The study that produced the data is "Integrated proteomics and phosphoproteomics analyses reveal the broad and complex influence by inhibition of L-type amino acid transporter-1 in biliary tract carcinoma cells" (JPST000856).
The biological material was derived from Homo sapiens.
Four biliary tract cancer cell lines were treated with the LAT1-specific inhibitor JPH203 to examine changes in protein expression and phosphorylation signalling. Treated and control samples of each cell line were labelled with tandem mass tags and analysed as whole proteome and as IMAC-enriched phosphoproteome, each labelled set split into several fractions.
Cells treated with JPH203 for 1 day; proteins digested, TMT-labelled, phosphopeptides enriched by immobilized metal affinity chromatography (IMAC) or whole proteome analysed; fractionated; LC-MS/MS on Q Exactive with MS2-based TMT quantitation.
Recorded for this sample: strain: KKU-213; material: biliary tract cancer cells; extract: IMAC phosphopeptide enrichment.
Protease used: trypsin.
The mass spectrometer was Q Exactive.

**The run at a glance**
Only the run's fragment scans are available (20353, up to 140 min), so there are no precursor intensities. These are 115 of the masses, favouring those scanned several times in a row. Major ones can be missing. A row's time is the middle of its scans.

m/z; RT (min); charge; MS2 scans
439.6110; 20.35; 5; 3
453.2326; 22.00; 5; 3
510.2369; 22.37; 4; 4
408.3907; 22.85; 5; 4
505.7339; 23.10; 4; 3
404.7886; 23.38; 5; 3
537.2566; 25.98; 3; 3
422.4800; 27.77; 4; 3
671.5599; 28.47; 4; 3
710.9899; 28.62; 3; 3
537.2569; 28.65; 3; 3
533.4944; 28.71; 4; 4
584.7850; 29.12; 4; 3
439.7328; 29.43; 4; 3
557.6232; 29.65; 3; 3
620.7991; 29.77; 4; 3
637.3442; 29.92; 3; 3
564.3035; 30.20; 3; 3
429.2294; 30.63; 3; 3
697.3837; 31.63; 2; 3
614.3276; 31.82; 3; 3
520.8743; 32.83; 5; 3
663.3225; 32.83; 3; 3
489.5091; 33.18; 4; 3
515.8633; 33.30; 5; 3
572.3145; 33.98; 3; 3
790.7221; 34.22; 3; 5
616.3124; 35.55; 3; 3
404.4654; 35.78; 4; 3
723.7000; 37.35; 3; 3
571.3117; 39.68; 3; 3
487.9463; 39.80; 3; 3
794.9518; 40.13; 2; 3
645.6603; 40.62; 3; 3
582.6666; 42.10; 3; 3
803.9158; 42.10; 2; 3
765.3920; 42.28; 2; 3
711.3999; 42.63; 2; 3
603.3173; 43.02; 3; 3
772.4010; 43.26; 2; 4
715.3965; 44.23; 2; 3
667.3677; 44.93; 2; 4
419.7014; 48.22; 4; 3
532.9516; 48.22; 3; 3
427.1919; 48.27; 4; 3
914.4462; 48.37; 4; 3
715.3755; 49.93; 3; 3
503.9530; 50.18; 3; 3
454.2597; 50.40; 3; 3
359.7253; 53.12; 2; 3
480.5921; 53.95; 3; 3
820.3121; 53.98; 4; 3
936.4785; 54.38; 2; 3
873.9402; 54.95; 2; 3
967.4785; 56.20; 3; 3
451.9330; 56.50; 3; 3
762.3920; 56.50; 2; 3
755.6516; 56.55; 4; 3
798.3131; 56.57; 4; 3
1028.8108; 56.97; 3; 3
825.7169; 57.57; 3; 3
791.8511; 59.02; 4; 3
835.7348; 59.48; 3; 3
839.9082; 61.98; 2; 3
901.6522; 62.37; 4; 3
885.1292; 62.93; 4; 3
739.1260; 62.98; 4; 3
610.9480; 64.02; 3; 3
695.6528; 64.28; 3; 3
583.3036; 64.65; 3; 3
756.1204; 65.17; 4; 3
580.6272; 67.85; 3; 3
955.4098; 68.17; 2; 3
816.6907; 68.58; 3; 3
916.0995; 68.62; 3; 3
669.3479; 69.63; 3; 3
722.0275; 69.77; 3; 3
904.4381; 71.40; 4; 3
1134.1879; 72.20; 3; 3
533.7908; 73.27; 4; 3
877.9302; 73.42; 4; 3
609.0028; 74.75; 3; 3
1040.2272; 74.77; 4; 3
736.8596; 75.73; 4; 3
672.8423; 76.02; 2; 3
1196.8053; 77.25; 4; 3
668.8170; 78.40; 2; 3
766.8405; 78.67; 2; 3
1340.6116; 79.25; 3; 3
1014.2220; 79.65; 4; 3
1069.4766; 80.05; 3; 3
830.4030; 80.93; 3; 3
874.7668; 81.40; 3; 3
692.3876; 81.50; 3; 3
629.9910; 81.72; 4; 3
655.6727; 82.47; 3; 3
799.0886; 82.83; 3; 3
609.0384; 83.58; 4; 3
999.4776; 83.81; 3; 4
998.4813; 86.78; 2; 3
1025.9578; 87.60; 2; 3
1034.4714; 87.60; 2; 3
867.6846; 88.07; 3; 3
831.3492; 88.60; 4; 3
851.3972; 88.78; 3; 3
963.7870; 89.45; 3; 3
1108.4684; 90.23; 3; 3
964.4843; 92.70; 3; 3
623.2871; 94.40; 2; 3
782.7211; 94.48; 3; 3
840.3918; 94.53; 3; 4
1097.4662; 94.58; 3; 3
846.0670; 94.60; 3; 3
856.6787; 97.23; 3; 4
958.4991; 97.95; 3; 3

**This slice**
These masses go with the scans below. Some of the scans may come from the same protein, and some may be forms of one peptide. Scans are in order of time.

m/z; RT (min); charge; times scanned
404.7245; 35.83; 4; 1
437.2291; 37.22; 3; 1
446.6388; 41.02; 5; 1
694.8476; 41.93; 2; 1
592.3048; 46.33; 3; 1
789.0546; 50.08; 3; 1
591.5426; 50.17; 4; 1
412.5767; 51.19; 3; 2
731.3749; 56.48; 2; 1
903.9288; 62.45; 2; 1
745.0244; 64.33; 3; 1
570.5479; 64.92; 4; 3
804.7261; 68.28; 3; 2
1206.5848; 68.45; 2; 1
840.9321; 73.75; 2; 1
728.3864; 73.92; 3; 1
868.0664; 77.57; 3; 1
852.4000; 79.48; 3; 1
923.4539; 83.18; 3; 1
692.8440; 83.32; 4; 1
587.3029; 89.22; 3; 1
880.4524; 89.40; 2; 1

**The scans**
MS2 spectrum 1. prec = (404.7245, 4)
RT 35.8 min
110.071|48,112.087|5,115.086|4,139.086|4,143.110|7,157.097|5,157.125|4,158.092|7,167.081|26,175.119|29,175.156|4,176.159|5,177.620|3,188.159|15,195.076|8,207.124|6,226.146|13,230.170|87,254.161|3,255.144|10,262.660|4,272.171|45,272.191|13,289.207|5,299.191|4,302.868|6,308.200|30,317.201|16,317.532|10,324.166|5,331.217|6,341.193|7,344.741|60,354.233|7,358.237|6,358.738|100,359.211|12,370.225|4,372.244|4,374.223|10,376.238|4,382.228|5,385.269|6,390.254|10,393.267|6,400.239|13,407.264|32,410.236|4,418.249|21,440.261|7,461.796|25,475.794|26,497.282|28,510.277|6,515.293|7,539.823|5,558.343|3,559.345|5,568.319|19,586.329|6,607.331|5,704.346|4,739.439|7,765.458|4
Annotated peaks: y1 +R = 175.119 | y2 +P = 272.171 | b1 +(+229.16)-E = 359.211 | b2^2 +K(+229.16) = 358.738 | b3^2 +P = 407.264 | b4^2 +H = 475.794 | b4^3 = 317.532 | b6^2 +AG = 539.823 | y1-NH3 = 158.092 | y2-H2O = 254.161 | y2-NH3 = 255.144 | y3-H3PO4 = 341.193 | y4-H3PO4 = 440.261 | y5-H3PO4 = 497.282 | y6-H3PO4 = 568.319 | a1 = 331.217 | int GV = 157.097 | Imm-H = 110.071 | Imm-R-NH3 = 112.087 | whole tag = 230.170
Proposed sequence: (+229.16)-EK(+229.16)PHAGVS(+79.97)PR, probability 99%
Source protein: Lysine-specific demethylase 9 (RSBN1, Q5VWQ0)

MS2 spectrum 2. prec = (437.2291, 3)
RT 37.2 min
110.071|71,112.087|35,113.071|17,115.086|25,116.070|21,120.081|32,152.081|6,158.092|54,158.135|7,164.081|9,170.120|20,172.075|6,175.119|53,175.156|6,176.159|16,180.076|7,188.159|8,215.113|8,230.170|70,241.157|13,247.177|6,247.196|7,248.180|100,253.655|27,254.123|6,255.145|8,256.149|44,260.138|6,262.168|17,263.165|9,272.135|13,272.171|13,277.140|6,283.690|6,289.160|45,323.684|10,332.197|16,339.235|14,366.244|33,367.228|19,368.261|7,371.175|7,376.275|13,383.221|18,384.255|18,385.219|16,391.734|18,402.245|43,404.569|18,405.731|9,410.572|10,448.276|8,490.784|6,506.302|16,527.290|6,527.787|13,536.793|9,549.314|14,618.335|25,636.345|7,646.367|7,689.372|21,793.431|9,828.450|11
Annotated peaks: y1 +R = 175.119 | y3 +GG = 289.160 | y4 +L = 402.245 | y5 +F = 549.314 | b1 +(+229.16)-H = 367.228 | b2^2 +R = 262.168 | y1-NH3 = 158.092 | y2-NH3 = 215.113 | y3-NH3 = 272.135 | y4-NH3 = 385.219 | y6-H3PO4 = 618.335 | y7-H3PO4 = 689.372 | b2-NH3 = 506.302 | b2-NH3^2 = 253.655 | b4-H3PO4^2 = 332.197 | b5-H3PO4^2 = 405.731 | b7-H3PO4^2 = 490.784 | a1 = 339.235 | precursor-H3PO4^3 = 404.569 | Imm-H = 110.071 | Imm-R-NH3 = 112.087 | Imm-F = 120.081 | whole tag = 230.170
Proposed sequence: (+229.16)-HRAS(+79.97)FLGGR, probability 99%
Source protein: Protein ABHD15 (ABHD15, Q6UXT9)

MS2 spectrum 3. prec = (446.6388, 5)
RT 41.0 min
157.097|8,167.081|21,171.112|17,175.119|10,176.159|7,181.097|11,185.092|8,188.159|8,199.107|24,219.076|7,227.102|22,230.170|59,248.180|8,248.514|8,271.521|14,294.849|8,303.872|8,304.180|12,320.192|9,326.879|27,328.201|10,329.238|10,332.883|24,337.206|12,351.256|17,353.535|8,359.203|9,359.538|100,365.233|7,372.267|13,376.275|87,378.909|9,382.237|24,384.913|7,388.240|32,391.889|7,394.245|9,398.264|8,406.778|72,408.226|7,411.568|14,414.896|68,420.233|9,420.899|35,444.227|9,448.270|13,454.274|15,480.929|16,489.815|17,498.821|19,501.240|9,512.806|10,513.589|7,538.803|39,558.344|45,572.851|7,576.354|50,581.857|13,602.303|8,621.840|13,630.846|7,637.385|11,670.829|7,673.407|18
Annotated peaks: y1 +K(+229.16) = 376.275 | y3 +EA = 576.354 | y4 +P = 673.407 | y4^2 = 337.206 | b2^2 +(+229.16)-K(+229.16)R = 372.267 | b2^3 = 248.514 | b3^3 +S(+79.97) = 304.180 | y3-H2O = 558.344 | y4-H2O^2 = 328.201 | b3-H3PO4^2 = 406.778 | b5-H3PO4^2 = 538.803 | b7-H3PO4^2 = 630.846 | b7-H2O^2 = 670.829 | whole tag = 230.170
Proposed sequence: (+229.16)-K(+229.16)RS(+79.97)PS(+79.97)PSPTPEAK(+229.16), probability 70%; alternatively (+229.16)-K(+229.16)RS(+79.97)PSPS(+79.97)PTPEAK(+229.16), probability 25%
The peaks do not settle the modification site.
Source protein: SWI/SNF complex subunit SMARCC2 (SMARCC2, Q8TAQ2)

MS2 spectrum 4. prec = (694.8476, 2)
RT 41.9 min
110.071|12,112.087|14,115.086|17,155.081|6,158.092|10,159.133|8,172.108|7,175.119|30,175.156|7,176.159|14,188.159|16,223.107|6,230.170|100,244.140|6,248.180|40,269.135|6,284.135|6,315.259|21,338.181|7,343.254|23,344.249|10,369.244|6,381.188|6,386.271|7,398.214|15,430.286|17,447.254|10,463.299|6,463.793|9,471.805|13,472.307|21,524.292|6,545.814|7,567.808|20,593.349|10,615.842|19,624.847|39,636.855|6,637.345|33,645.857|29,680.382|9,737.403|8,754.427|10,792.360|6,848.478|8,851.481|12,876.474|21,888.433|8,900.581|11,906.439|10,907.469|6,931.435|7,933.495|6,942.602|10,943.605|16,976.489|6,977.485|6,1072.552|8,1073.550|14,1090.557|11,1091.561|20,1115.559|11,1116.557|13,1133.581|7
Annotated peaks: y1 +R = 175.119 | b1 +(+229.16)-L = 343.254 | b2 +S = 430.286 | b3 +Y = 593.349 | b4 +S = 680.382 | b5 +G = 737.403 | b6^2 +R = 447.254 | b8^2 +PG = 524.292 | y1-NH3 = 158.092 | y2-H3PO4 = 244.140 | y4-H3PO4 = 398.214 | b6-NH3 = 876.474 | a1 = 315.259 | precursor-H3PO4^2 = 645.857 | Imm-R-NH3 = 112.087 | whole tag = 230.170
Proposed sequence: (+229.16)-LSYSGRPGS(+79.97)R, probability 99%
Source protein: PDZ and LIM domain protein 2 (PDLIM2, Q96JY6)

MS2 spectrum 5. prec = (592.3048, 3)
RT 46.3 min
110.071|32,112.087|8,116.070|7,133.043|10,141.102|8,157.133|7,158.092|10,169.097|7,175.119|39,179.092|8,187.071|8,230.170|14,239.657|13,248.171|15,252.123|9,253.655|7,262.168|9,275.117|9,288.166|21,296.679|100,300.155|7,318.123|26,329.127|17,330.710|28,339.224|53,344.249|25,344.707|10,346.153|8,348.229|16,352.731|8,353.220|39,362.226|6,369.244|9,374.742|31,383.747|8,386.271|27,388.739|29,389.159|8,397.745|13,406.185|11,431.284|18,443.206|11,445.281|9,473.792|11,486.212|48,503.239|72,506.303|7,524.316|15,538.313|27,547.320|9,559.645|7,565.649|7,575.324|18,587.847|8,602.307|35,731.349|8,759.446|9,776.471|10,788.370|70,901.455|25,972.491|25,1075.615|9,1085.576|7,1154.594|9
Annotated peaks: y1 +R = 175.119 | y3 +AC(+57.02) = 406.185 | y4 +P = 503.239 | y4^2 = 252.123 | y5 +V = 602.307 | y6 +E = 731.349 | y7 +G = 788.370 | y8 +I = 901.455 | y9 +A = 972.491 | y10 +I = 1085.576 | b1 +(+229.16)-R = 386.271 | b2^2 +H = 262.168 | y1-NH3 = 158.092 | y2-NH3 = 318.123 | y3-NH3 = 389.159 | y4-NH3 = 486.212 | y11-H3PO4 = 1154.594 | b2-NH3 = 506.303 | b2-NH3^2 = 253.655 | b3-H3PO4^2 = 296.679 | b4-H3PO4^2 = 353.220 | b5-H3PO4 = 776.471 | b5-H3PO4^2 = 388.739 | b6-H3PO4^2 = 445.281 | b7-H3PO4^2 = 473.792 | b8-H3PO4 = 1075.615 | b8-H3PO4^2 = 538.313 | b9-H3PO4^2 = 587.847 | precursor-H3PO4^3 = 559.645 | int PA-CO = 141.102 | int PA = 169.097 | int GE = 187.071 | int IGE = 300.155 | int PAC(+57.02) = 329.127 | Imm-H = 110.071 | Imm-R-NH3 = 112.087 | Imm-C(cam) = 133.043 | whole tag = 230.170
Proposed sequence: (+229.16)-RHS(+79.97)IAIGEVPAC(+57.02)R, probability 99%
Source protein: DEP domain-containing protein 1B (DEPDC1B, Q8WUY9)

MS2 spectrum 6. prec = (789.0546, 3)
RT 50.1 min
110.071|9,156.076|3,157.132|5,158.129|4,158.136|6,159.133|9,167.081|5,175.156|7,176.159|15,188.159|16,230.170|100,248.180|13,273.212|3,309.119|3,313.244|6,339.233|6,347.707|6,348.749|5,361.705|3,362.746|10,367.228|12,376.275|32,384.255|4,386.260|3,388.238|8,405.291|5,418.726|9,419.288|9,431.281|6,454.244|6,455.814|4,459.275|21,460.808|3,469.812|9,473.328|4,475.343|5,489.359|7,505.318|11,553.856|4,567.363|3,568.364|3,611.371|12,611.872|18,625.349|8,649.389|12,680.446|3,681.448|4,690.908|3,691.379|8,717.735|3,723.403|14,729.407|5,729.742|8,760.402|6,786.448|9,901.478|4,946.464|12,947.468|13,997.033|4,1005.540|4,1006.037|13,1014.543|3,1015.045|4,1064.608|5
Annotated peaks: y1 +K(+229.16) = 376.275 | y2 +E = 505.318 | y4 +GE = 691.379 | b1 +(+229.16)-H = 367.228 | b2^2 +K(+229.16) = 362.746 | b3^2 +L = 419.288 | b4^2 +T = 469.812 | y5-H3PO4 = 760.402 | y7-H3PO4 = 946.464 | b4-H2O^2 = 460.808 | b6-H3PO4^2 = 553.856 | b7-H3PO4^2 = 611.371 | a1 = 339.233 | Imm-H = 110.071 | whole tag = 230.170 | b7-H3PO4^2+i = 611.872 | y7-H3PO4+i = 947.468
Proposed sequence: (+229.16)-HK(+229.16)LTVS(+79.97)DGES(+79.97)GEEK(+229.16) as its M+2 isotope, probability 60%; alternatively (+229.16)-HK(+229.16)LT(+79.97)VSDGES(+79.97)GEEK(+229.16) as its M+2 isotope, probability 15%
The peaks do not settle the modification site.
Source protein: Transcriptional regulator ATRX (ATRX, P46100), if the peptide is right

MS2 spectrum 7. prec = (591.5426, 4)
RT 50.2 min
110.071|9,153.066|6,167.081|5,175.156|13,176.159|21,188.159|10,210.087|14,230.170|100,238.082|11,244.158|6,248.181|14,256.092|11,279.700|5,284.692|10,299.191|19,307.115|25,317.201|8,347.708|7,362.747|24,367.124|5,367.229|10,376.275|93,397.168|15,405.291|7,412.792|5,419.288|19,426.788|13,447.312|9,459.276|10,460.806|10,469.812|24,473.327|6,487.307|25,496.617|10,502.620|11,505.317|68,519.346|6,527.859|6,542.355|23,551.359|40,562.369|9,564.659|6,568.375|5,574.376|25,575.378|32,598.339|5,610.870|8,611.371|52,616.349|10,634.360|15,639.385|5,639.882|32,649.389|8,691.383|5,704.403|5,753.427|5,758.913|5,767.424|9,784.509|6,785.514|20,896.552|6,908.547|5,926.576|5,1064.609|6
Annotated peaks: y1 +K(+229.16) = 376.275 | y2 +E = 505.317 | y3 +E = 634.360 | y4 +G = 691.383 | b1 +(+229.16)-H = 367.229 | b2^2 +K(+229.16) = 362.747 | b3^2 +L = 419.288 | b4^2 +T = 469.812 | b5^2 +V = 519.346 | y2-H2O = 487.307 | y2-H2O^2 = 244.158 | y3-H2O = 616.349 | b4-H2O^2 = 460.806 | b7-H3PO4^2 = 611.371 | b8-H3PO4^2 = 639.882 | b9-H3PO4^2 = 704.403 | Imm-H = 110.071 | whole tag = 230.170
Proposed sequence: (+229.16)-HK(+229.16)LTVS(+79.97)DGES(+79.97)GEEK(+229.16), probability 95%
Source protein: Transcriptional regulator ATRX (ATRX, P46100)

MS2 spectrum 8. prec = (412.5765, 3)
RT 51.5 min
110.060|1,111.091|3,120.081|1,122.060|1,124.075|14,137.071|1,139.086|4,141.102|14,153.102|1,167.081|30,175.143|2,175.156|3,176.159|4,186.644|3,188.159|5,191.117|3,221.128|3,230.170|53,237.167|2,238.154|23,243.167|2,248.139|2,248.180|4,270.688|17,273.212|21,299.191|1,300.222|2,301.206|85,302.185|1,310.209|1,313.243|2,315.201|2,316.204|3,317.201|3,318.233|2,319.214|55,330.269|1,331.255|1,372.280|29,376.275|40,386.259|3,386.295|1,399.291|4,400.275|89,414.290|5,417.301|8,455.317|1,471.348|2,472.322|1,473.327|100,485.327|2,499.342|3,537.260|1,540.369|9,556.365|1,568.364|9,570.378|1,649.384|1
Annotated peaks: y1 +K(+229.16) = 376.275 | y2 +P = 473.327 | y2^2 = 237.167 | y3 +P = 570.378 | b1 +(+229.16)-A = 301.206 | b2 +V = 400.275 | b3 +V = 499.342 | y2-H2O = 455.317 | b4-H3PO4 = 568.364 | a1 = 273.212 | a2 = 372.280 | a3 = 471.348 | whole tag = 230.170
Proposed sequence: (+229.16)-AVVS(+79.97)PPK(+229.16), probability 55%; alternatively (+229.16)-ALAT(+79.97)PPK(+229.16), probability 15%
The fragments do not clearly separate these candidates.
Source protein: E3 SUMO-protein ligase RanBP2 (RANBP2, P49792) (or a close relative), if the peptide is right

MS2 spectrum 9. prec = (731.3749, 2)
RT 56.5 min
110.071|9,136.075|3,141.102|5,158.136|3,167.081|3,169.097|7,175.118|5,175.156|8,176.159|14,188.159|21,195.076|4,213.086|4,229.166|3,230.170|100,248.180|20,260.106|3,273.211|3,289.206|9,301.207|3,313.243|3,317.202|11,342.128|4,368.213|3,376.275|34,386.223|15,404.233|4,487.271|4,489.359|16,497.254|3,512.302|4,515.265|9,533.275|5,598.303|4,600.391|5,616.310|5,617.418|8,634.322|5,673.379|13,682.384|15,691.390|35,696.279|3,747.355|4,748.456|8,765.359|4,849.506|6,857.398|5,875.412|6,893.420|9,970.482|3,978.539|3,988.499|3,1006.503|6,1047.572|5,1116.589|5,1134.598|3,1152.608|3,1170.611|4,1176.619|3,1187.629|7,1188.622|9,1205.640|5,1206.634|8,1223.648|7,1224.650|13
Annotated peaks: y1 +K(+229.16) = 376.275 | y2 +L = 489.359 | y3 +Q = 617.418 | y4 +M = 748.456 | y5 +T = 849.506 | y6 +E = 978.539 | b1 +(+229.16)-S = 317.202 | y3-NH3 = 600.391 | y7-H3PO4 = 1047.572 | b2-H3PO4 = 386.223 | b3-H3PO4 = 515.265 | b4-H3PO4 = 616.310 | b4-H2O = 696.279 | b5-H3PO4 = 747.355 | b6-H3PO4 = 875.412 | b7-H3PO4 = 988.499 | a1 = 289.206 | precursor-H3PO4^2 = 682.384 | whole tag = 230.170
Proposed sequence: (+229.16)-SS(+79.97)ETMQLK(+229.16), probability 75%; alternatively (+229.16)-SSET(+79.97)MQLK(+229.16), probability 25%
The peaks do not settle the modification site.
Source protein: Y+L amino acid transporter 2 (SLC7A6, Q92536)

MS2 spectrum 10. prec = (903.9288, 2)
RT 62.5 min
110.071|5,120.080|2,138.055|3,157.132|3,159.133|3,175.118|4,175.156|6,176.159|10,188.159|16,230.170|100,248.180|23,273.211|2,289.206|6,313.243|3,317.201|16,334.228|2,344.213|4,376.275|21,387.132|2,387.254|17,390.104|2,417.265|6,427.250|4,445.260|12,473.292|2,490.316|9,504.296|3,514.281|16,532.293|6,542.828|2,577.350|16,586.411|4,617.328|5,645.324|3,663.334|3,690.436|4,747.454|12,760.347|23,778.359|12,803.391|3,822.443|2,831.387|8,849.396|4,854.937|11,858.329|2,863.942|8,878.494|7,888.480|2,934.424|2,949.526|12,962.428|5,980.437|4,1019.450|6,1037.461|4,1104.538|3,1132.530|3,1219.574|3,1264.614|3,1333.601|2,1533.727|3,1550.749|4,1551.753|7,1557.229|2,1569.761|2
Annotated peaks: y1 +K(+229.16) = 376.275 | y2 +N = 490.316 | y3 +S = 577.350 | y4 +L = 690.436 | y5 +G = 747.454 | y6 +M = 878.494 | y7 +A = 949.526 | b1 +(+229.16)-S = 317.201 | b2 +Q = 445.260 | b5 +S(+79.97)MD = 858.329 | y2-NH3 = 473.292 | y10-H3PO4 = 1264.614 | b2-H2O = 427.250 | b3-H3PO4 = 514.281 | b4-H3PO4 = 645.324 | b5-H3PO4 = 760.347 | b6-H3PO4 = 831.387 | b7-H3PO4 = 962.428 | b8-H3PO4 = 1019.450 | b9-H3PO4 = 1132.530 | b11-H3PO4 = 1333.601 | a1 = 289.206 | a2 = 417.265 | precursor-H3PO4^2 = 854.937 | whole tag = 230.170
Proposed sequence: (+229.16)-SQS(+79.97)MDAMGLSNK(+229.16), probability 99%
Source protein: Rap1 GTPase-activating protein 1 (RAP1GAP, P47736)

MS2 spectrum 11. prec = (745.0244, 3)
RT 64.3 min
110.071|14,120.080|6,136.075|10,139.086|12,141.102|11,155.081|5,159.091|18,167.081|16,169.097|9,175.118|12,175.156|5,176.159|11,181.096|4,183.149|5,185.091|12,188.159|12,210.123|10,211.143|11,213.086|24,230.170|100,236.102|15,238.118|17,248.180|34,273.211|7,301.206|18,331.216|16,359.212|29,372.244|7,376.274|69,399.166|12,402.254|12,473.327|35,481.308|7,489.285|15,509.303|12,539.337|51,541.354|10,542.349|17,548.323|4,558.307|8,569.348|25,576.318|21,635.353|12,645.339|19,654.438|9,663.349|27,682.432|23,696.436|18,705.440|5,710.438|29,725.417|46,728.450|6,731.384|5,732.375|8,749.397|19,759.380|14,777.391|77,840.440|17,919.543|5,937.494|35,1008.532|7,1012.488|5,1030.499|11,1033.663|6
Annotated peaks: y1 +K(+229.16) = 376.274 | y2 +Y = 539.337 | y3 +W = 725.417 | y4 +D = 840.440 | y5 +P = 937.494 | y6 +A = 1008.532 | b1 +(+229.16)-A = 301.206 | b2 +T = 402.254 | b3 +S = 489.285 | b4 +S = 576.318 | b5 +S = 663.349 | b6 +N = 777.391 | b4-H2O = 558.307 | b5-H2O = 645.339 | b6-H2O = 759.380 | b9-H3PO4 = 1030.499 | a1 = 273.211 | a4 = 548.323 | a5 = 635.353 | a6 = 749.397 | int PA-CO = 141.102 | int PS-H2O = 167.081 | int PA = 169.097 | int PS = 185.091 | int PD = 213.086 | int PDW = 399.166 | Imm-Y = 136.075 | Imm-W = 159.091 | whole tag = 230.170
Proposed sequence: (+229.16)-ATSSSNPSS(+79.97)PAPDWYK(+229.16), probability 80%; alternatively (+229.16)-ATSSSNPS(+79.97)SPAPDWYK(+229.16), probability 20%
The peaks do not settle the modification site.
Source protein: Transcriptional regulator ATRX (ATRX, P46100)

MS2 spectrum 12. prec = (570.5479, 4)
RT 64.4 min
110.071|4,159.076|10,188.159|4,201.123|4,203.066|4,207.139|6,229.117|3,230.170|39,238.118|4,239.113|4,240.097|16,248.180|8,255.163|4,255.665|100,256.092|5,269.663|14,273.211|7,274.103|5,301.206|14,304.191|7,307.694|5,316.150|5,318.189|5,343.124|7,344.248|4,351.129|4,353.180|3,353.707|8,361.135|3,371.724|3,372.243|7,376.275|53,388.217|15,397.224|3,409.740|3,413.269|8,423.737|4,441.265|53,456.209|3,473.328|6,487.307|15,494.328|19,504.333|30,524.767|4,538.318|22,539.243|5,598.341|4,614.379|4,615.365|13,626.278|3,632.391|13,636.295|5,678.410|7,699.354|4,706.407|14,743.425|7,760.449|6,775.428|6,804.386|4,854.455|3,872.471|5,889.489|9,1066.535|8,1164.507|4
Annotated peaks: y1 +K(+229.16) = 376.275 | y2 +Q = 504.333 | y3 +Q = 632.391 | y4 +Q = 760.449 | y5 +E = 889.489 | b1 +(+229.16)-A = 301.206 | b2 +A = 372.243 | b3 +S(+79.97) = 539.243 | b4 +P = 636.295 | b6 +PA = 804.386 | b10 = 1164.507 | y2-NH3 = 487.307 | y3-H2O = 614.379 | y3-NH3 = 615.365 | y4-NH3 = 743.425 | y5-NH3 = 872.471 | b3-H3PO4 = 441.265 | b4-H3PO4 = 538.318 | b6-H3PO4 = 706.407 | b10-H3PO4 = 1066.535 | a1 = 273.211 | a2 = 344.248 | int AS = 159.076 | int DL-CO = 201.123 | int SD = 203.066 | int DL = 229.117 | int ASD-H2O = 256.092 | int ASD = 274.103 | int SDL = 316.150 | int PPAS = 353.180 | int SASD = 361.135 | whole tag = 230.170
Proposed sequence: (+229.16)-AAS(+79.97)PPASASDLIEQQQK(+229.16), probability 99%
Source protein: Striatin-interacting protein 1 (STRIP1, Q5VSL9)

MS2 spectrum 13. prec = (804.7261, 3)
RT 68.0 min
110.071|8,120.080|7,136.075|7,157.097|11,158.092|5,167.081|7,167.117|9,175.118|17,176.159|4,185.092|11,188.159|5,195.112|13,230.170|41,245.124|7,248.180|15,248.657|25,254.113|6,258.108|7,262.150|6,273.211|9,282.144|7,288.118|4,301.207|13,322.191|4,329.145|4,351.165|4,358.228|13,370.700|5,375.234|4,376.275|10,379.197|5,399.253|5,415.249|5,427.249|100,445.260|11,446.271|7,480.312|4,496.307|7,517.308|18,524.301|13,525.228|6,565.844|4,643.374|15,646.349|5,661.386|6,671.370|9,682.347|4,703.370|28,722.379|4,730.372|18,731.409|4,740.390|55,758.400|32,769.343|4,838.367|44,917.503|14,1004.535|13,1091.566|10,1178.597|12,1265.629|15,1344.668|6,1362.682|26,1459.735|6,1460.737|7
Annotated peaks: y1 +R = 175.118 | y2 +S = 262.150 | y3 +I = 375.234 | y4 +A = 446.271 | y5 +A = 517.308 | y6 +E = 646.349 | y7 +G = 703.370 | y9 +LT = 917.503 | y10 +S = 1004.535 | y11 +S = 1091.566 | y12 +S = 1178.597 | y13 +S = 1265.629 | y14 +P = 1362.682 | y15 +P = 1459.735 | y15^2 = 730.372 | b1 +(+229.16)-A = 301.207 | b2 +G = 358.228 | b3 +S(+79.97) = 525.228 | b5 +PF = 769.343 | y1-NH3 = 158.092 | y2-NH3 = 245.124 | y14-H2O = 1344.668 | b3-H3PO4 = 427.249 | b4-H3PO4 = 524.301 | b5-H3PO4 = 671.370 | b6-H3PO4 = 758.400 | b6-H2O = 838.367 | a1 = 273.211 | int SP-CO = 157.097 | int SP-H2O = 167.081 | int PP-CO = 167.117 | int SP = 185.092 | int PP = 195.112 | int GEA = 258.108 | int SPP = 282.144 | int TGE = 288.118 | int GEAA = 329.145 | int SPPP = 379.197 | Imm-F = 120.080 | whole tag = 230.170 | y15+i = 1460.737
Proposed sequence: (+229.16)-AGS(+79.97)PFSPPPSSSSLTGEAAISR, probability 99%
Source protein: PDZ and LIM domain protein 2 (PDLIM2, Q96JY6)

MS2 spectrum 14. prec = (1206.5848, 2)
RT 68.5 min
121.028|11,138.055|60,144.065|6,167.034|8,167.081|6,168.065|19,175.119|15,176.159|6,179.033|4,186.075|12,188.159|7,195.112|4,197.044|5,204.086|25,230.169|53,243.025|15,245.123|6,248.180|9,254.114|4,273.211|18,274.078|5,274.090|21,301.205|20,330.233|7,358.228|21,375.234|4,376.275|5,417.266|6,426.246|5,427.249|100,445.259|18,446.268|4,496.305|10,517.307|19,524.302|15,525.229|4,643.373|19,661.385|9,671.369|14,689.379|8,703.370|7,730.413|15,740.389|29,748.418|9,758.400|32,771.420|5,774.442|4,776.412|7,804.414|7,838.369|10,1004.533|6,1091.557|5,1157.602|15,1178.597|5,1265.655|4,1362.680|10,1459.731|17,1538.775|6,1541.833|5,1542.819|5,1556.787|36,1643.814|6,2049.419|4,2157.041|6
Same neutral mass as scan 13, at another charge and at about the same time. Shared peaks include that scan's y4, y5, y7, y10, y11, y12, y14 and y15.
Annotated peaks: y1 +R = 175.119 | y3 +IS = 375.234 | y4 +A = 446.268 | y5 +A = 517.307 | y7 +GE = 703.370 | y8 +T = 804.414 | y10 +SL = 1004.533 | y11 +S = 1091.557 | y12 +S = 1178.597 | y14 +PS = 1362.680 | y15 +P = 1459.731 | y16 +P = 1556.787 | y17 +S = 1643.814 | b1 +(+229.16)-A = 301.205 | b2 +G = 358.228 | b3 +S(+79.97) = 525.229 | y2-NH3 = 245.123 | y16-H2O = 1538.775 | b3-H3PO4 = 427.249 | b4-H3PO4 = 524.302 | b5-H3PO4 = 671.369 | b6-H3PO4 = 758.400 | b6-H2O = 838.369 | a1 = 273.211 | a2 = 330.233 | precursor-H3PO4^2 = 1157.602 | int PP = 195.112 | whole tag = 230.169
Proposed sequence: (+229.16)-AGS(+79.97)PFSPPPSSSSLTGEAAISR, probability 90%; alternatively (+229.16)-AGSPFS(+79.97)PPPSSSSLTGEAAISR, probability 5%
The peaks do not settle the modification site.
Source protein: PDZ and LIM domain protein 2 (PDLIM2, Q96JY6)

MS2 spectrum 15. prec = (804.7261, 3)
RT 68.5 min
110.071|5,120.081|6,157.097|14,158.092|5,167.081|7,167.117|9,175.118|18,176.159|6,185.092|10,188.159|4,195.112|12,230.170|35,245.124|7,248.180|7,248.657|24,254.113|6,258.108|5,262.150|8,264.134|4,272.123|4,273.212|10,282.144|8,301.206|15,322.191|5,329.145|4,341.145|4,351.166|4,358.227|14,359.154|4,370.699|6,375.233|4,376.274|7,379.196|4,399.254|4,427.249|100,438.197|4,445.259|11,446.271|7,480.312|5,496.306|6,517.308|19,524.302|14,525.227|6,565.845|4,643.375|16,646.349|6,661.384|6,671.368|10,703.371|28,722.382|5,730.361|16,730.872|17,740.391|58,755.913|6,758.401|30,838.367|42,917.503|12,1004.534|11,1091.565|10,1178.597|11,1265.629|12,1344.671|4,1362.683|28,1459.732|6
The same precursor as scan 13. The peaks in common include scan 13's y7, y9, y10, y11, y12, y13, y14 and y15.
Annotated peaks: y1 +R = 175.118 | y2 +S = 262.150 | y3 +I = 375.233 | y4 +A = 446.271 | y5 +A = 517.308 | y6 +E = 646.349 | y7 +G = 703.371 | y9 +LT = 917.503 | y10 +S = 1004.534 | y11 +S = 1091.565 | y12 +S = 1178.597 | y13 +S = 1265.629 | y14 +P = 1362.683 | y15 +P = 1459.732 | b1 +(+229.16)-A = 301.206 | b2 +G = 358.227 | b3 +S(+79.97) = 525.227 | y1-NH3 = 158.092 | y2-NH3 = 245.124 | y14-H2O = 1344.671 | b3-H3PO4 = 427.249 | b4-H3PO4 = 524.302 | b5-H3PO4 = 671.368 | b6-H3PO4 = 758.401 | b6-H2O = 838.367 | a1 = 273.212 | int SP-CO = 157.097 | int SP-H2O = 167.081 | int PP-CO = 167.117 | int SP = 185.092 | int PP = 195.112 | int PSS-H2O = 254.113 | int GEA = 258.108 | int SPP-H2O = 264.134 | int PSS = 272.123 | int SPP = 282.144 | int GEAA = 329.145 | int PSSS = 359.154 | int SPPP = 379.196 | Imm-F = 120.081 | whole tag = 230.170
Proposed sequence: (+229.16)-AGS(+79.97)PFSPPPSSSSLTGEAAISR, probability 99%
Source protein: PDZ and LIM domain protein 2 (PDLIM2, Q96JY6)

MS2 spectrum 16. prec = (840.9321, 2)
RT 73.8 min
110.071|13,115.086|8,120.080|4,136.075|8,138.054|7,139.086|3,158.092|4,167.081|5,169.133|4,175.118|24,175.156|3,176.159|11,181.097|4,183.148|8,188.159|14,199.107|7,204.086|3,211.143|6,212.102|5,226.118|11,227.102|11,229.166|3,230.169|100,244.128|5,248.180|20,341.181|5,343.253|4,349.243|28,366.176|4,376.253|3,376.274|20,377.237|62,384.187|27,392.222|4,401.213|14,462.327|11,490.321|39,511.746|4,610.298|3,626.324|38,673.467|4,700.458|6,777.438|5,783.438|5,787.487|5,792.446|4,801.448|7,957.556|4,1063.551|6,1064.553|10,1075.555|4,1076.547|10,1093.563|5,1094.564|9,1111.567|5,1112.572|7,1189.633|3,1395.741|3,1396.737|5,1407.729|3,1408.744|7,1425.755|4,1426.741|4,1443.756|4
Annotated peaks: y1 +R = 175.118 | y3 +PE = 401.213 | y5 +PQ = 626.324 | b1 +(+229.16)-F = 377.237 | b2 +L = 490.321 | b4 +PI = 700.458 | b5 +S = 787.487 | y1-NH3 = 158.092 | y3-NH3 = 384.187 | y10-H3PO4 = 1093.563 | b7-H3PO4 = 957.556 | a1 = 349.243 | a2 = 462.327 | int LP-CO = 183.148 | int PE-CO = 199.107 | int LP = 211.143 | int PQ = 226.118 | int PE = 227.102 | Imm-F = 120.080 | whole tag = 230.169
Proposed sequence: (+229.16)-FLPISST(+79.97)PQPER, probability 80%; alternatively (+229.16)-FLPISS(+79.97)TPQPER, probability 15%
The peaks do not settle the modification site.
Source protein: Protein spire homolog 1 (SPIRE1, Q08AE8)

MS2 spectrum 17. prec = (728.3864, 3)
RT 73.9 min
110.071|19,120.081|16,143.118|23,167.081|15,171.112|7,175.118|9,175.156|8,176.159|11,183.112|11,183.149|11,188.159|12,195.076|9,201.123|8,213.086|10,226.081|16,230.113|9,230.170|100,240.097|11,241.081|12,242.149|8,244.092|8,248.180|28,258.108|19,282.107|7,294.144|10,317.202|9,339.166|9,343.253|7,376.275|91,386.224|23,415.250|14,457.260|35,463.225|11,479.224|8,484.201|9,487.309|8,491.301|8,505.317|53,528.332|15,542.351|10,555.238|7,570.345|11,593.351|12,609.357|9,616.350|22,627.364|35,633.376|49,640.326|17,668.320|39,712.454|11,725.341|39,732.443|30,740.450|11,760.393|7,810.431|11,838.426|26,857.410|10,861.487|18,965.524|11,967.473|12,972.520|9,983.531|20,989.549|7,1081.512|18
Annotated peaks: y1 +K(+229.16) = 376.275 | y2 +E = 505.317 | y3 +Q = 633.376 | y4 +V = 732.443 | y5 +E = 861.487 | y6 +Q = 989.549 | b1 +(+229.16)-S = 317.202 | b2 +S(+79.97) = 484.201 | b3 +A = 555.238 | b4 +I = 668.320 | b5 +G = 725.341 | b6 +I = 838.426 | b7 +E = 967.473 | b8 +N = 1081.512 | y2-H2O = 487.309 | y3-NH3 = 616.350 | y6-NH3 = 972.520 | b2-H3PO4 = 386.224 | b3-H3PO4 = 457.260 | b4-H3PO4 = 570.345 | b5-H3PO4 = 627.364 | b6-H3PO4 = 740.450 | b8-H3PO4 = 983.531 | a4 = 640.326 | a6 = 810.431 | int IG-CO = 143.118 | int IG = 171.112 | int EN-H2O = 226.081 | int QE-CO = 230.113 | int QE-H2O = 240.097 | int IQ = 242.149 | int EN = 244.092 | int QE = 258.108 | whole tag = 230.170
Proposed sequence: (+229.16)-SS(+79.97)AIGIENIQEVQEK(+229.16), probability 98%
Source protein: Rap1 GTPase-activating protein 1 (RAP1GAP, P47736)

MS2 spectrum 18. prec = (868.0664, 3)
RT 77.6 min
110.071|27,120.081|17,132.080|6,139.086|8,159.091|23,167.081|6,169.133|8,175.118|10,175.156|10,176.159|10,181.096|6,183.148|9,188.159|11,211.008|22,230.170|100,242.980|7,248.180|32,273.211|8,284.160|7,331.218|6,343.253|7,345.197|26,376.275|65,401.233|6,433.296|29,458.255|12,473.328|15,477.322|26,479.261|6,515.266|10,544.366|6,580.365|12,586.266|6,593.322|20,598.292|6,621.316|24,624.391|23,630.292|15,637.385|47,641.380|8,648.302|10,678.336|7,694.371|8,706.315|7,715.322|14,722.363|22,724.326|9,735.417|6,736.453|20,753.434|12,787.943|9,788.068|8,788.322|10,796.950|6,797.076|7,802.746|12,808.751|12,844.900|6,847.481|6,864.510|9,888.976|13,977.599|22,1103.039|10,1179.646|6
Annotated peaks: y1 +K(+229.16) = 376.275 | y2 +G = 433.296 | y3 +F = 580.365 | y4 +G = 637.385 | y5 +V = 736.453 | y6 +Q = 864.510 | y7 +L = 977.599 | y9 +SD = 1179.646 | y12^2 +RGL = 753.434 | b1 +(+229.16)-D = 345.197 | b4 +TSD = 648.302 | y6-NH3 = 847.481 | y13-H3PO4^2 = 787.943 | b3-H2O = 515.266 | b4-H2O = 630.292 | Imm-F = 120.081 | whole tag = 230.170
Proposed sequence: (+229.16)-DTSDS(+79.97)DS(+79.97)RGLSDLQVGFGK(+229.16), probability 40%; alternatively (+229.16)-DTS(+79.97)DSDS(+79.97)RGLSDLQVGFGK(+229.16), probability 20%; alternatively (+229.16)-DTS(+79.97)DS(+79.97)DSRGLSDLQVGFGK(+229.16), probability 15%; alternatively (+229.16)-DT(+79.97)SDSDS(+79.97)RGLSDLQVGFGK(+229.16), probability 10%
The peaks do not settle the modification site.
Source protein: Histone-lysine N-methyltransferase NSD3 (NSD3, Q9BZ95)

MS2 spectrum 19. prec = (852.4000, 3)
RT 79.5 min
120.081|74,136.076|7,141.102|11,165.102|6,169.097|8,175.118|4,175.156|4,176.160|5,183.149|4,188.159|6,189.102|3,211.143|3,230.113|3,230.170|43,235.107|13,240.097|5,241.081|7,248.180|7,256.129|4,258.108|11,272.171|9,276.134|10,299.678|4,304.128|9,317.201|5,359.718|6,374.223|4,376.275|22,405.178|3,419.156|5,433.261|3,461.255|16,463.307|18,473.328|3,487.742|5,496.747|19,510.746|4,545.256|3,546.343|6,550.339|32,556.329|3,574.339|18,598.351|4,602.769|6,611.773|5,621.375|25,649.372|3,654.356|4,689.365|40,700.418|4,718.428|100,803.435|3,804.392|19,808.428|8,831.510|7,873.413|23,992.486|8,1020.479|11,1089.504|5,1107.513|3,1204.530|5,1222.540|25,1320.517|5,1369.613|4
Annotated peaks: y1 +K(+229.16) = 376.275 | y2 +S = 463.307 | y3 +S = 550.339 | y4 +A = 621.375 | y5 +P = 718.428 | y5^2 = 359.718 | y6 +L = 831.510 | b1 +(+229.16)-S = 317.201 | b2 +G = 374.223 | b3 +S = 461.255 | b4 +L = 574.339 | b5 +D = 689.365 | b6 +D = 804.392 | b10 = 1320.517 | y5-H2O = 700.418 | b4-H2O = 556.329 | b7-H3PO4 = 873.413 | b8-H3PO4 = 1020.479 | b9-H3PO4 = 1107.513 | b10-H3PO4 = 1222.540 | b11-H3PO4 = 1369.613 | a3 = 433.261 | a4 = 546.343 | int PA-CO = 141.102 | int PA = 169.097 | int LP-CO = 183.149 | int LP = 211.143 | int QE-CO = 230.113 | int FS = 235.107 | int QE-H2O = 240.097 | int PAS = 256.129 | int QE = 258.108 | int FQ = 276.134 | int FQE = 405.178 | Imm-F = 120.081 | whole tag = 230.170
Proposed sequence: (+229.16)-SGSLDDS(+79.97)FSDFQELPASSK(+229.16), probability 95%
Source protein: Synergin gamma (SYNRG, Q9UMZ2)

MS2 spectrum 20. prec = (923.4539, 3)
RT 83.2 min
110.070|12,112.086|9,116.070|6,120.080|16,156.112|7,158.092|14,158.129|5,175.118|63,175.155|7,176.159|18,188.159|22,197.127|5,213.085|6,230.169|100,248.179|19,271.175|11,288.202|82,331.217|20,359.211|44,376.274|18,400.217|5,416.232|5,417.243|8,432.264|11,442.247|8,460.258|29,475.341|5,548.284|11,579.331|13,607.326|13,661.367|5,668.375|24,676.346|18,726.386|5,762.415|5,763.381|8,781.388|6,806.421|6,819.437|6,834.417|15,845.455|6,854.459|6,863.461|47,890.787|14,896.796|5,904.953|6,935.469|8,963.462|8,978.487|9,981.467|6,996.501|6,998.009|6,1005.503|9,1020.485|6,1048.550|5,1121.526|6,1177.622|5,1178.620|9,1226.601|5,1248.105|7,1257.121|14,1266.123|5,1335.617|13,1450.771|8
Annotated peaks: y1 +R = 175.118 | y2 +L = 288.202 | y3 +E = 417.243 | y4 +M = 548.284 | y5 +I = 661.367 | y6 +T = 762.415 | y7 +T = 863.461 | y8 +D = 978.487 | y9^2 +K(+229.16) = 668.375 | y10 +D = 1450.771 | y13^2 +GTV = 854.459 | y16^2 +SAE = 998.009 | b1 +(+229.16)-E = 359.211 | b2 +T = 460.258 | b3 +F = 607.326 | y1-NH3 = 158.092 | y2-NH3 = 271.175 | y3-NH3 = 400.217 | y7-H2O = 845.455 | b2-H2O = 442.247 | b4-H3PO4 = 676.346 | b5-H3PO4 = 763.381 | b6-H3PO4 = 834.417 | b7-H3PO4 = 963.462 | b8-H3PO4 = 1020.485 | b9-H3PO4 = 1121.526 | b11-H3PO4 = 1335.617 | b15-H3PO4^2 = 1005.503 | a1 = 331.217 | a2 = 432.264 | a3 = 579.331 | precursor-H3PO4^3 = 890.787 | Imm-R-NH3 = 112.086 | Imm-F = 120.080 | whole tag = 230.169
Proposed sequence: (+229.16)-ETFS(+79.97)SAEGTVDK(+229.16)DTTIMELR, probability 50%; alternatively (+229.16)-ETFSSAEGT(+79.97)VDK(+229.16)DTTIMELR, probability 40%; alternatively (+229.16)-ETFSS(+79.97)AEGTVDK(+229.16)DTTIMELR, probability 5%
The peaks do not settle the modification site.
Source protein: Transcriptional regulator ATRX (ATRX, P46100)

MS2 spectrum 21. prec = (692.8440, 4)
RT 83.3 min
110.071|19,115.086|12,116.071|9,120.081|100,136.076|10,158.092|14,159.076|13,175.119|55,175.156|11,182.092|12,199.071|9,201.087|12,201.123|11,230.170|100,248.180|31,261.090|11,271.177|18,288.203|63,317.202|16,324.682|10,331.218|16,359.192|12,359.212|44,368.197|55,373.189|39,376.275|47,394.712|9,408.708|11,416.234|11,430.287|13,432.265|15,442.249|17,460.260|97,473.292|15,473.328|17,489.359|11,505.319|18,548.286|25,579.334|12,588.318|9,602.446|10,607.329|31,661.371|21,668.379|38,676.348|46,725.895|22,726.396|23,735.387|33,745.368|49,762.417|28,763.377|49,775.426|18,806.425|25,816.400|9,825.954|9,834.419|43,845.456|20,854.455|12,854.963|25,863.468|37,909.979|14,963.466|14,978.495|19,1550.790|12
Annotated peaks: y1 +R = 175.119 | y2 +L = 288.203 | y4 +ME = 548.286 | y5 +I = 661.371 | y6 +T = 762.417 | y7 +T = 863.468 | y8 +D = 978.495 | y9^2 +K(+229.16) = 668.379 | y10^2 +D = 725.895 | y11^2 +V = 775.426 | y12^2 +T = 825.954 | y13^2 +G = 854.455 | b1 +(+229.16)-E = 359.212 | b2 +T = 460.260 | b3 +F = 607.329 | y1-NH3 = 158.092 | y2-NH3 = 271.177 | y7-H2O = 845.456 | y14-H2O^2 = 909.979 | b2-H2O = 442.249 | b4-H3PO4 = 676.348 | b5-H3PO4 = 763.377 | b6-H3PO4 = 834.419 | b7-H3PO4 = 963.466 | a1 = 331.218 | a2 = 432.265 | a3 = 579.334 | int SA = 159.076 | int AE = 201.087 | int TV = 201.123 | int ME = 261.090 | int DK(+229.16) = 473.292 | int DK(+229.16)D = 588.318 | Imm-F = 120.081 | whole tag = 230.170 | y10^2+i = 726.396 | y13^2+i = 854.963
Proposed sequence: (+229.16)-ETFS(+79.97)SAEGTVDK(+229.16)DTTIMELR, probability 55%; alternatively (+229.16)-ETFSS(+79.97)AEGTVDK(+229.16)DTTIMELR, probability 25%; alternatively (+229.16)-ETFSSAEGT(+79.97)VDK(+229.16)DTTIMELR, probability 15%
The peaks do not settle the modification site.
Source protein: Transcriptional regulator ATRX (ATRX, P46100)

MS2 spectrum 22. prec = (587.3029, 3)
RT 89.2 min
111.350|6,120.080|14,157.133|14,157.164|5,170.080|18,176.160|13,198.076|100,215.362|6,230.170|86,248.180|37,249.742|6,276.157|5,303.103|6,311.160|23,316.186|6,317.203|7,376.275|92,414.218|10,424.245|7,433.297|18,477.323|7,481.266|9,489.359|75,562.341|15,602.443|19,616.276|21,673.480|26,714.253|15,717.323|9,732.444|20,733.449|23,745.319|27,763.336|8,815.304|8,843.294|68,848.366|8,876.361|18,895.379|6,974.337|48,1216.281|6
Annotated peaks: y1 +K(+229.16) = 376.275 | y2 +L = 489.359 | y3 +I = 602.443 | y4 +A = 673.480 | b1 +(+229.16)-S = 317.203 | b4 +DS(+79.97)D = 714.253 | b5 +E = 843.294 | b6 +M = 974.337 | b2-H2O = 414.218 | b4-H3PO4 = 616.276 | b5-H3PO4 = 745.319 | b6-H3PO4 = 876.361 | a5 = 815.304 | whole tag = 230.170
Proposed sequence: (+229.16)-SDS(+79.97)DEMLAILK(+229.16), probability 95%
Source protein: Transcriptional regulator ATRX (ATRX, P46100)

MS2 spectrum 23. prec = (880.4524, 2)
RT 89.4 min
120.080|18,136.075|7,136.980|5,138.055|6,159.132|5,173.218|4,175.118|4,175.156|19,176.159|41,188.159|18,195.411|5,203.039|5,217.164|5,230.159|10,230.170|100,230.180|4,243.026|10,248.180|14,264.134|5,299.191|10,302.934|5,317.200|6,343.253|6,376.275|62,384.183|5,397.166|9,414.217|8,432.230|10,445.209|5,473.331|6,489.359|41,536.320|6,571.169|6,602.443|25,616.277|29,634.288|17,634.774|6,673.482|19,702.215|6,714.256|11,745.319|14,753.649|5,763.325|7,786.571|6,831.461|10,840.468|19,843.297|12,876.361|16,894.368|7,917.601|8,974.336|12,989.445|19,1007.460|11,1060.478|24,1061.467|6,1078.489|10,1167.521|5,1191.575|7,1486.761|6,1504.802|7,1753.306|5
Same neutral mass as scan 22, at another charge and at about the same time. Shared peaks include scan 22's b1, b4, b5, b6, y1, y2, y3 and y4.
Annotated peaks: y1 +K(+229.16) = 376.275 | y2 +L = 489.359 | y3 +I = 602.443 | y4 +A = 673.482 | y5 +L = 786.571 | y6 +M = 917.601 | b1 +(+229.16)-S = 317.200 | b2 +D = 432.230 | b4 +S(+79.97)D = 714.256 | b5 +E = 843.297 | b6 +M = 974.336 | b2-H2O = 414.217 | b4-H3PO4 = 616.277 | b5-H3PO4 = 745.319 | b6-H3PO4 = 876.361 | b7-H3PO4 = 989.445 | b8-H3PO4 = 1060.478 | precursor-H3PO4^2 = 831.461 | int EMLA = 445.209 | whole tag = 230.170
Proposed sequence: (+229.16)-SDS(+79.97)DEMLAILK(+229.16), probability 90%; alternatively (+229.16)-S(+79.97)DSDEMLAILK(+229.16), probability 10%
The peaks do not settle the modification site.
Source protein: Transcriptional regulator ATRX (ATRX, P46100)

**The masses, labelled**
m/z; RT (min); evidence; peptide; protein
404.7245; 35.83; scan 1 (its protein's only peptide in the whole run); (+229.16)-EK(+229.16)PHAGVS(+79.97)PR; RSBN1 (rests on one peptide)
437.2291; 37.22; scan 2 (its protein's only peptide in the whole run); (+229.16)-HRAS(+79.97)FLGGR; ABHD15 (rests on one peptide)
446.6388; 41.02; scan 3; (+229.16)-K(+229.16)RS(+79.97)PS(+79.97)PSPTPEAK(+229.16) (site uncertain); SMARCC2
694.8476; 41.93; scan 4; (+229.16)-LSYSGRPGS(+79.97)R; PDLIM2
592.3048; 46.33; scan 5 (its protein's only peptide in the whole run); (+229.16)-RHS(+79.97)IAIGEVPAC(+57.02)R; DEPDC1B (rests on one peptide)
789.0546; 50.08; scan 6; (+229.16)-HK(+229.16)LTVS(+79.97)DGES(+79.97)GEEK(+229.16) as its M+2 isotope (uncertain); ATRX, if the peptide is right
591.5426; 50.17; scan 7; (+229.16)-HK(+229.16)LTVS(+79.97)DGES(+79.97)GEEK(+229.16); ATRX
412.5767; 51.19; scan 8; (+229.16)-AVVS(+79.97)PPK(+229.16) (uncertain); RANBP2 (or a close relative), if the peptide is right
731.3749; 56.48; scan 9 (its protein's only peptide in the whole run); (+229.16)-SS(+79.97)ETMQLK(+229.16) (site uncertain); SLC7A6 (rests on one peptide)
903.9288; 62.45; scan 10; (+229.16)-SQS(+79.97)MDAMGLSNK(+229.16); RAP1GAP
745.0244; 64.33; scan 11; (+229.16)-ATSSSNPSS(+79.97)PAPDWYK(+229.16) (site uncertain); ATRX
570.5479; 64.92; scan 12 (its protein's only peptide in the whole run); (+229.16)-AAS(+79.97)PPASASDLIEQQQK(+229.16); STRIP1 (rests on one peptide)
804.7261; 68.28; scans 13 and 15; (+229.16)-AGS(+79.97)PFSPPPSSSSLTGEAAISR; PDLIM2
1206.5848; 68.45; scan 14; (+229.16)-AGS(+79.97)PFSPPPSSSSLTGEAAISR (site uncertain); PDLIM2
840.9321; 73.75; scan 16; (+229.16)-FLPISST(+79.97)PQPER (site uncertain); SPIRE1
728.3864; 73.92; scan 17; (+229.16)-SS(+79.97)AIGIENIQEVQEK(+229.16); RAP1GAP
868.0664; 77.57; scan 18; (+229.16)-DTSDS(+79.97)DS(+79.97)RGLSDLQVGFGK(+229.16) (site uncertain); NSD3
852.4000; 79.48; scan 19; (+229.16)-SGSLDDS(+79.97)FSDFQELPASSK(+229.16); SYNRG
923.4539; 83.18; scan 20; (+229.16)-ETFS(+79.97)SAEGTVDK(+229.16)DTTIMELR (site uncertain); ATRX
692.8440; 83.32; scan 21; (+229.16)-ETFS(+79.97)SAEGTVDK(+229.16)DTTIMELR (site uncertain); ATRX
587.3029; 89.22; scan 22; (+229.16)-SDS(+79.97)DEMLAILK(+229.16); ATRX
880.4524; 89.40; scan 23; (+229.16)-SDS(+79.97)DEMLAILK(+229.16) (site uncertain); ATRX

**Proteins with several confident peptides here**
- Scans 4, 13, 14 and 15: 2 peptides of PDZ and LIM domain protein 2 (PDLIM2, Q96JY6). These scans cover residues 132-153 and 170-179 of its 352 residues.
- Scans 7, 11, 20, 21, 22 and 23: 4 peptides of Transcriptional regulator ATRX (ATRX, P46100). These scans cover residues 729-739, 886-905, 1343-1356 and 1988-2003 of its 2492 residues. Scan 6 may belong here too.
- Scans 10 and 17: 2 peptides of Rap1 GTPase-activating protein 1 (RAP1GAP, P47736). These scans cover residues 439-450 and 498-512 of its 663 residues.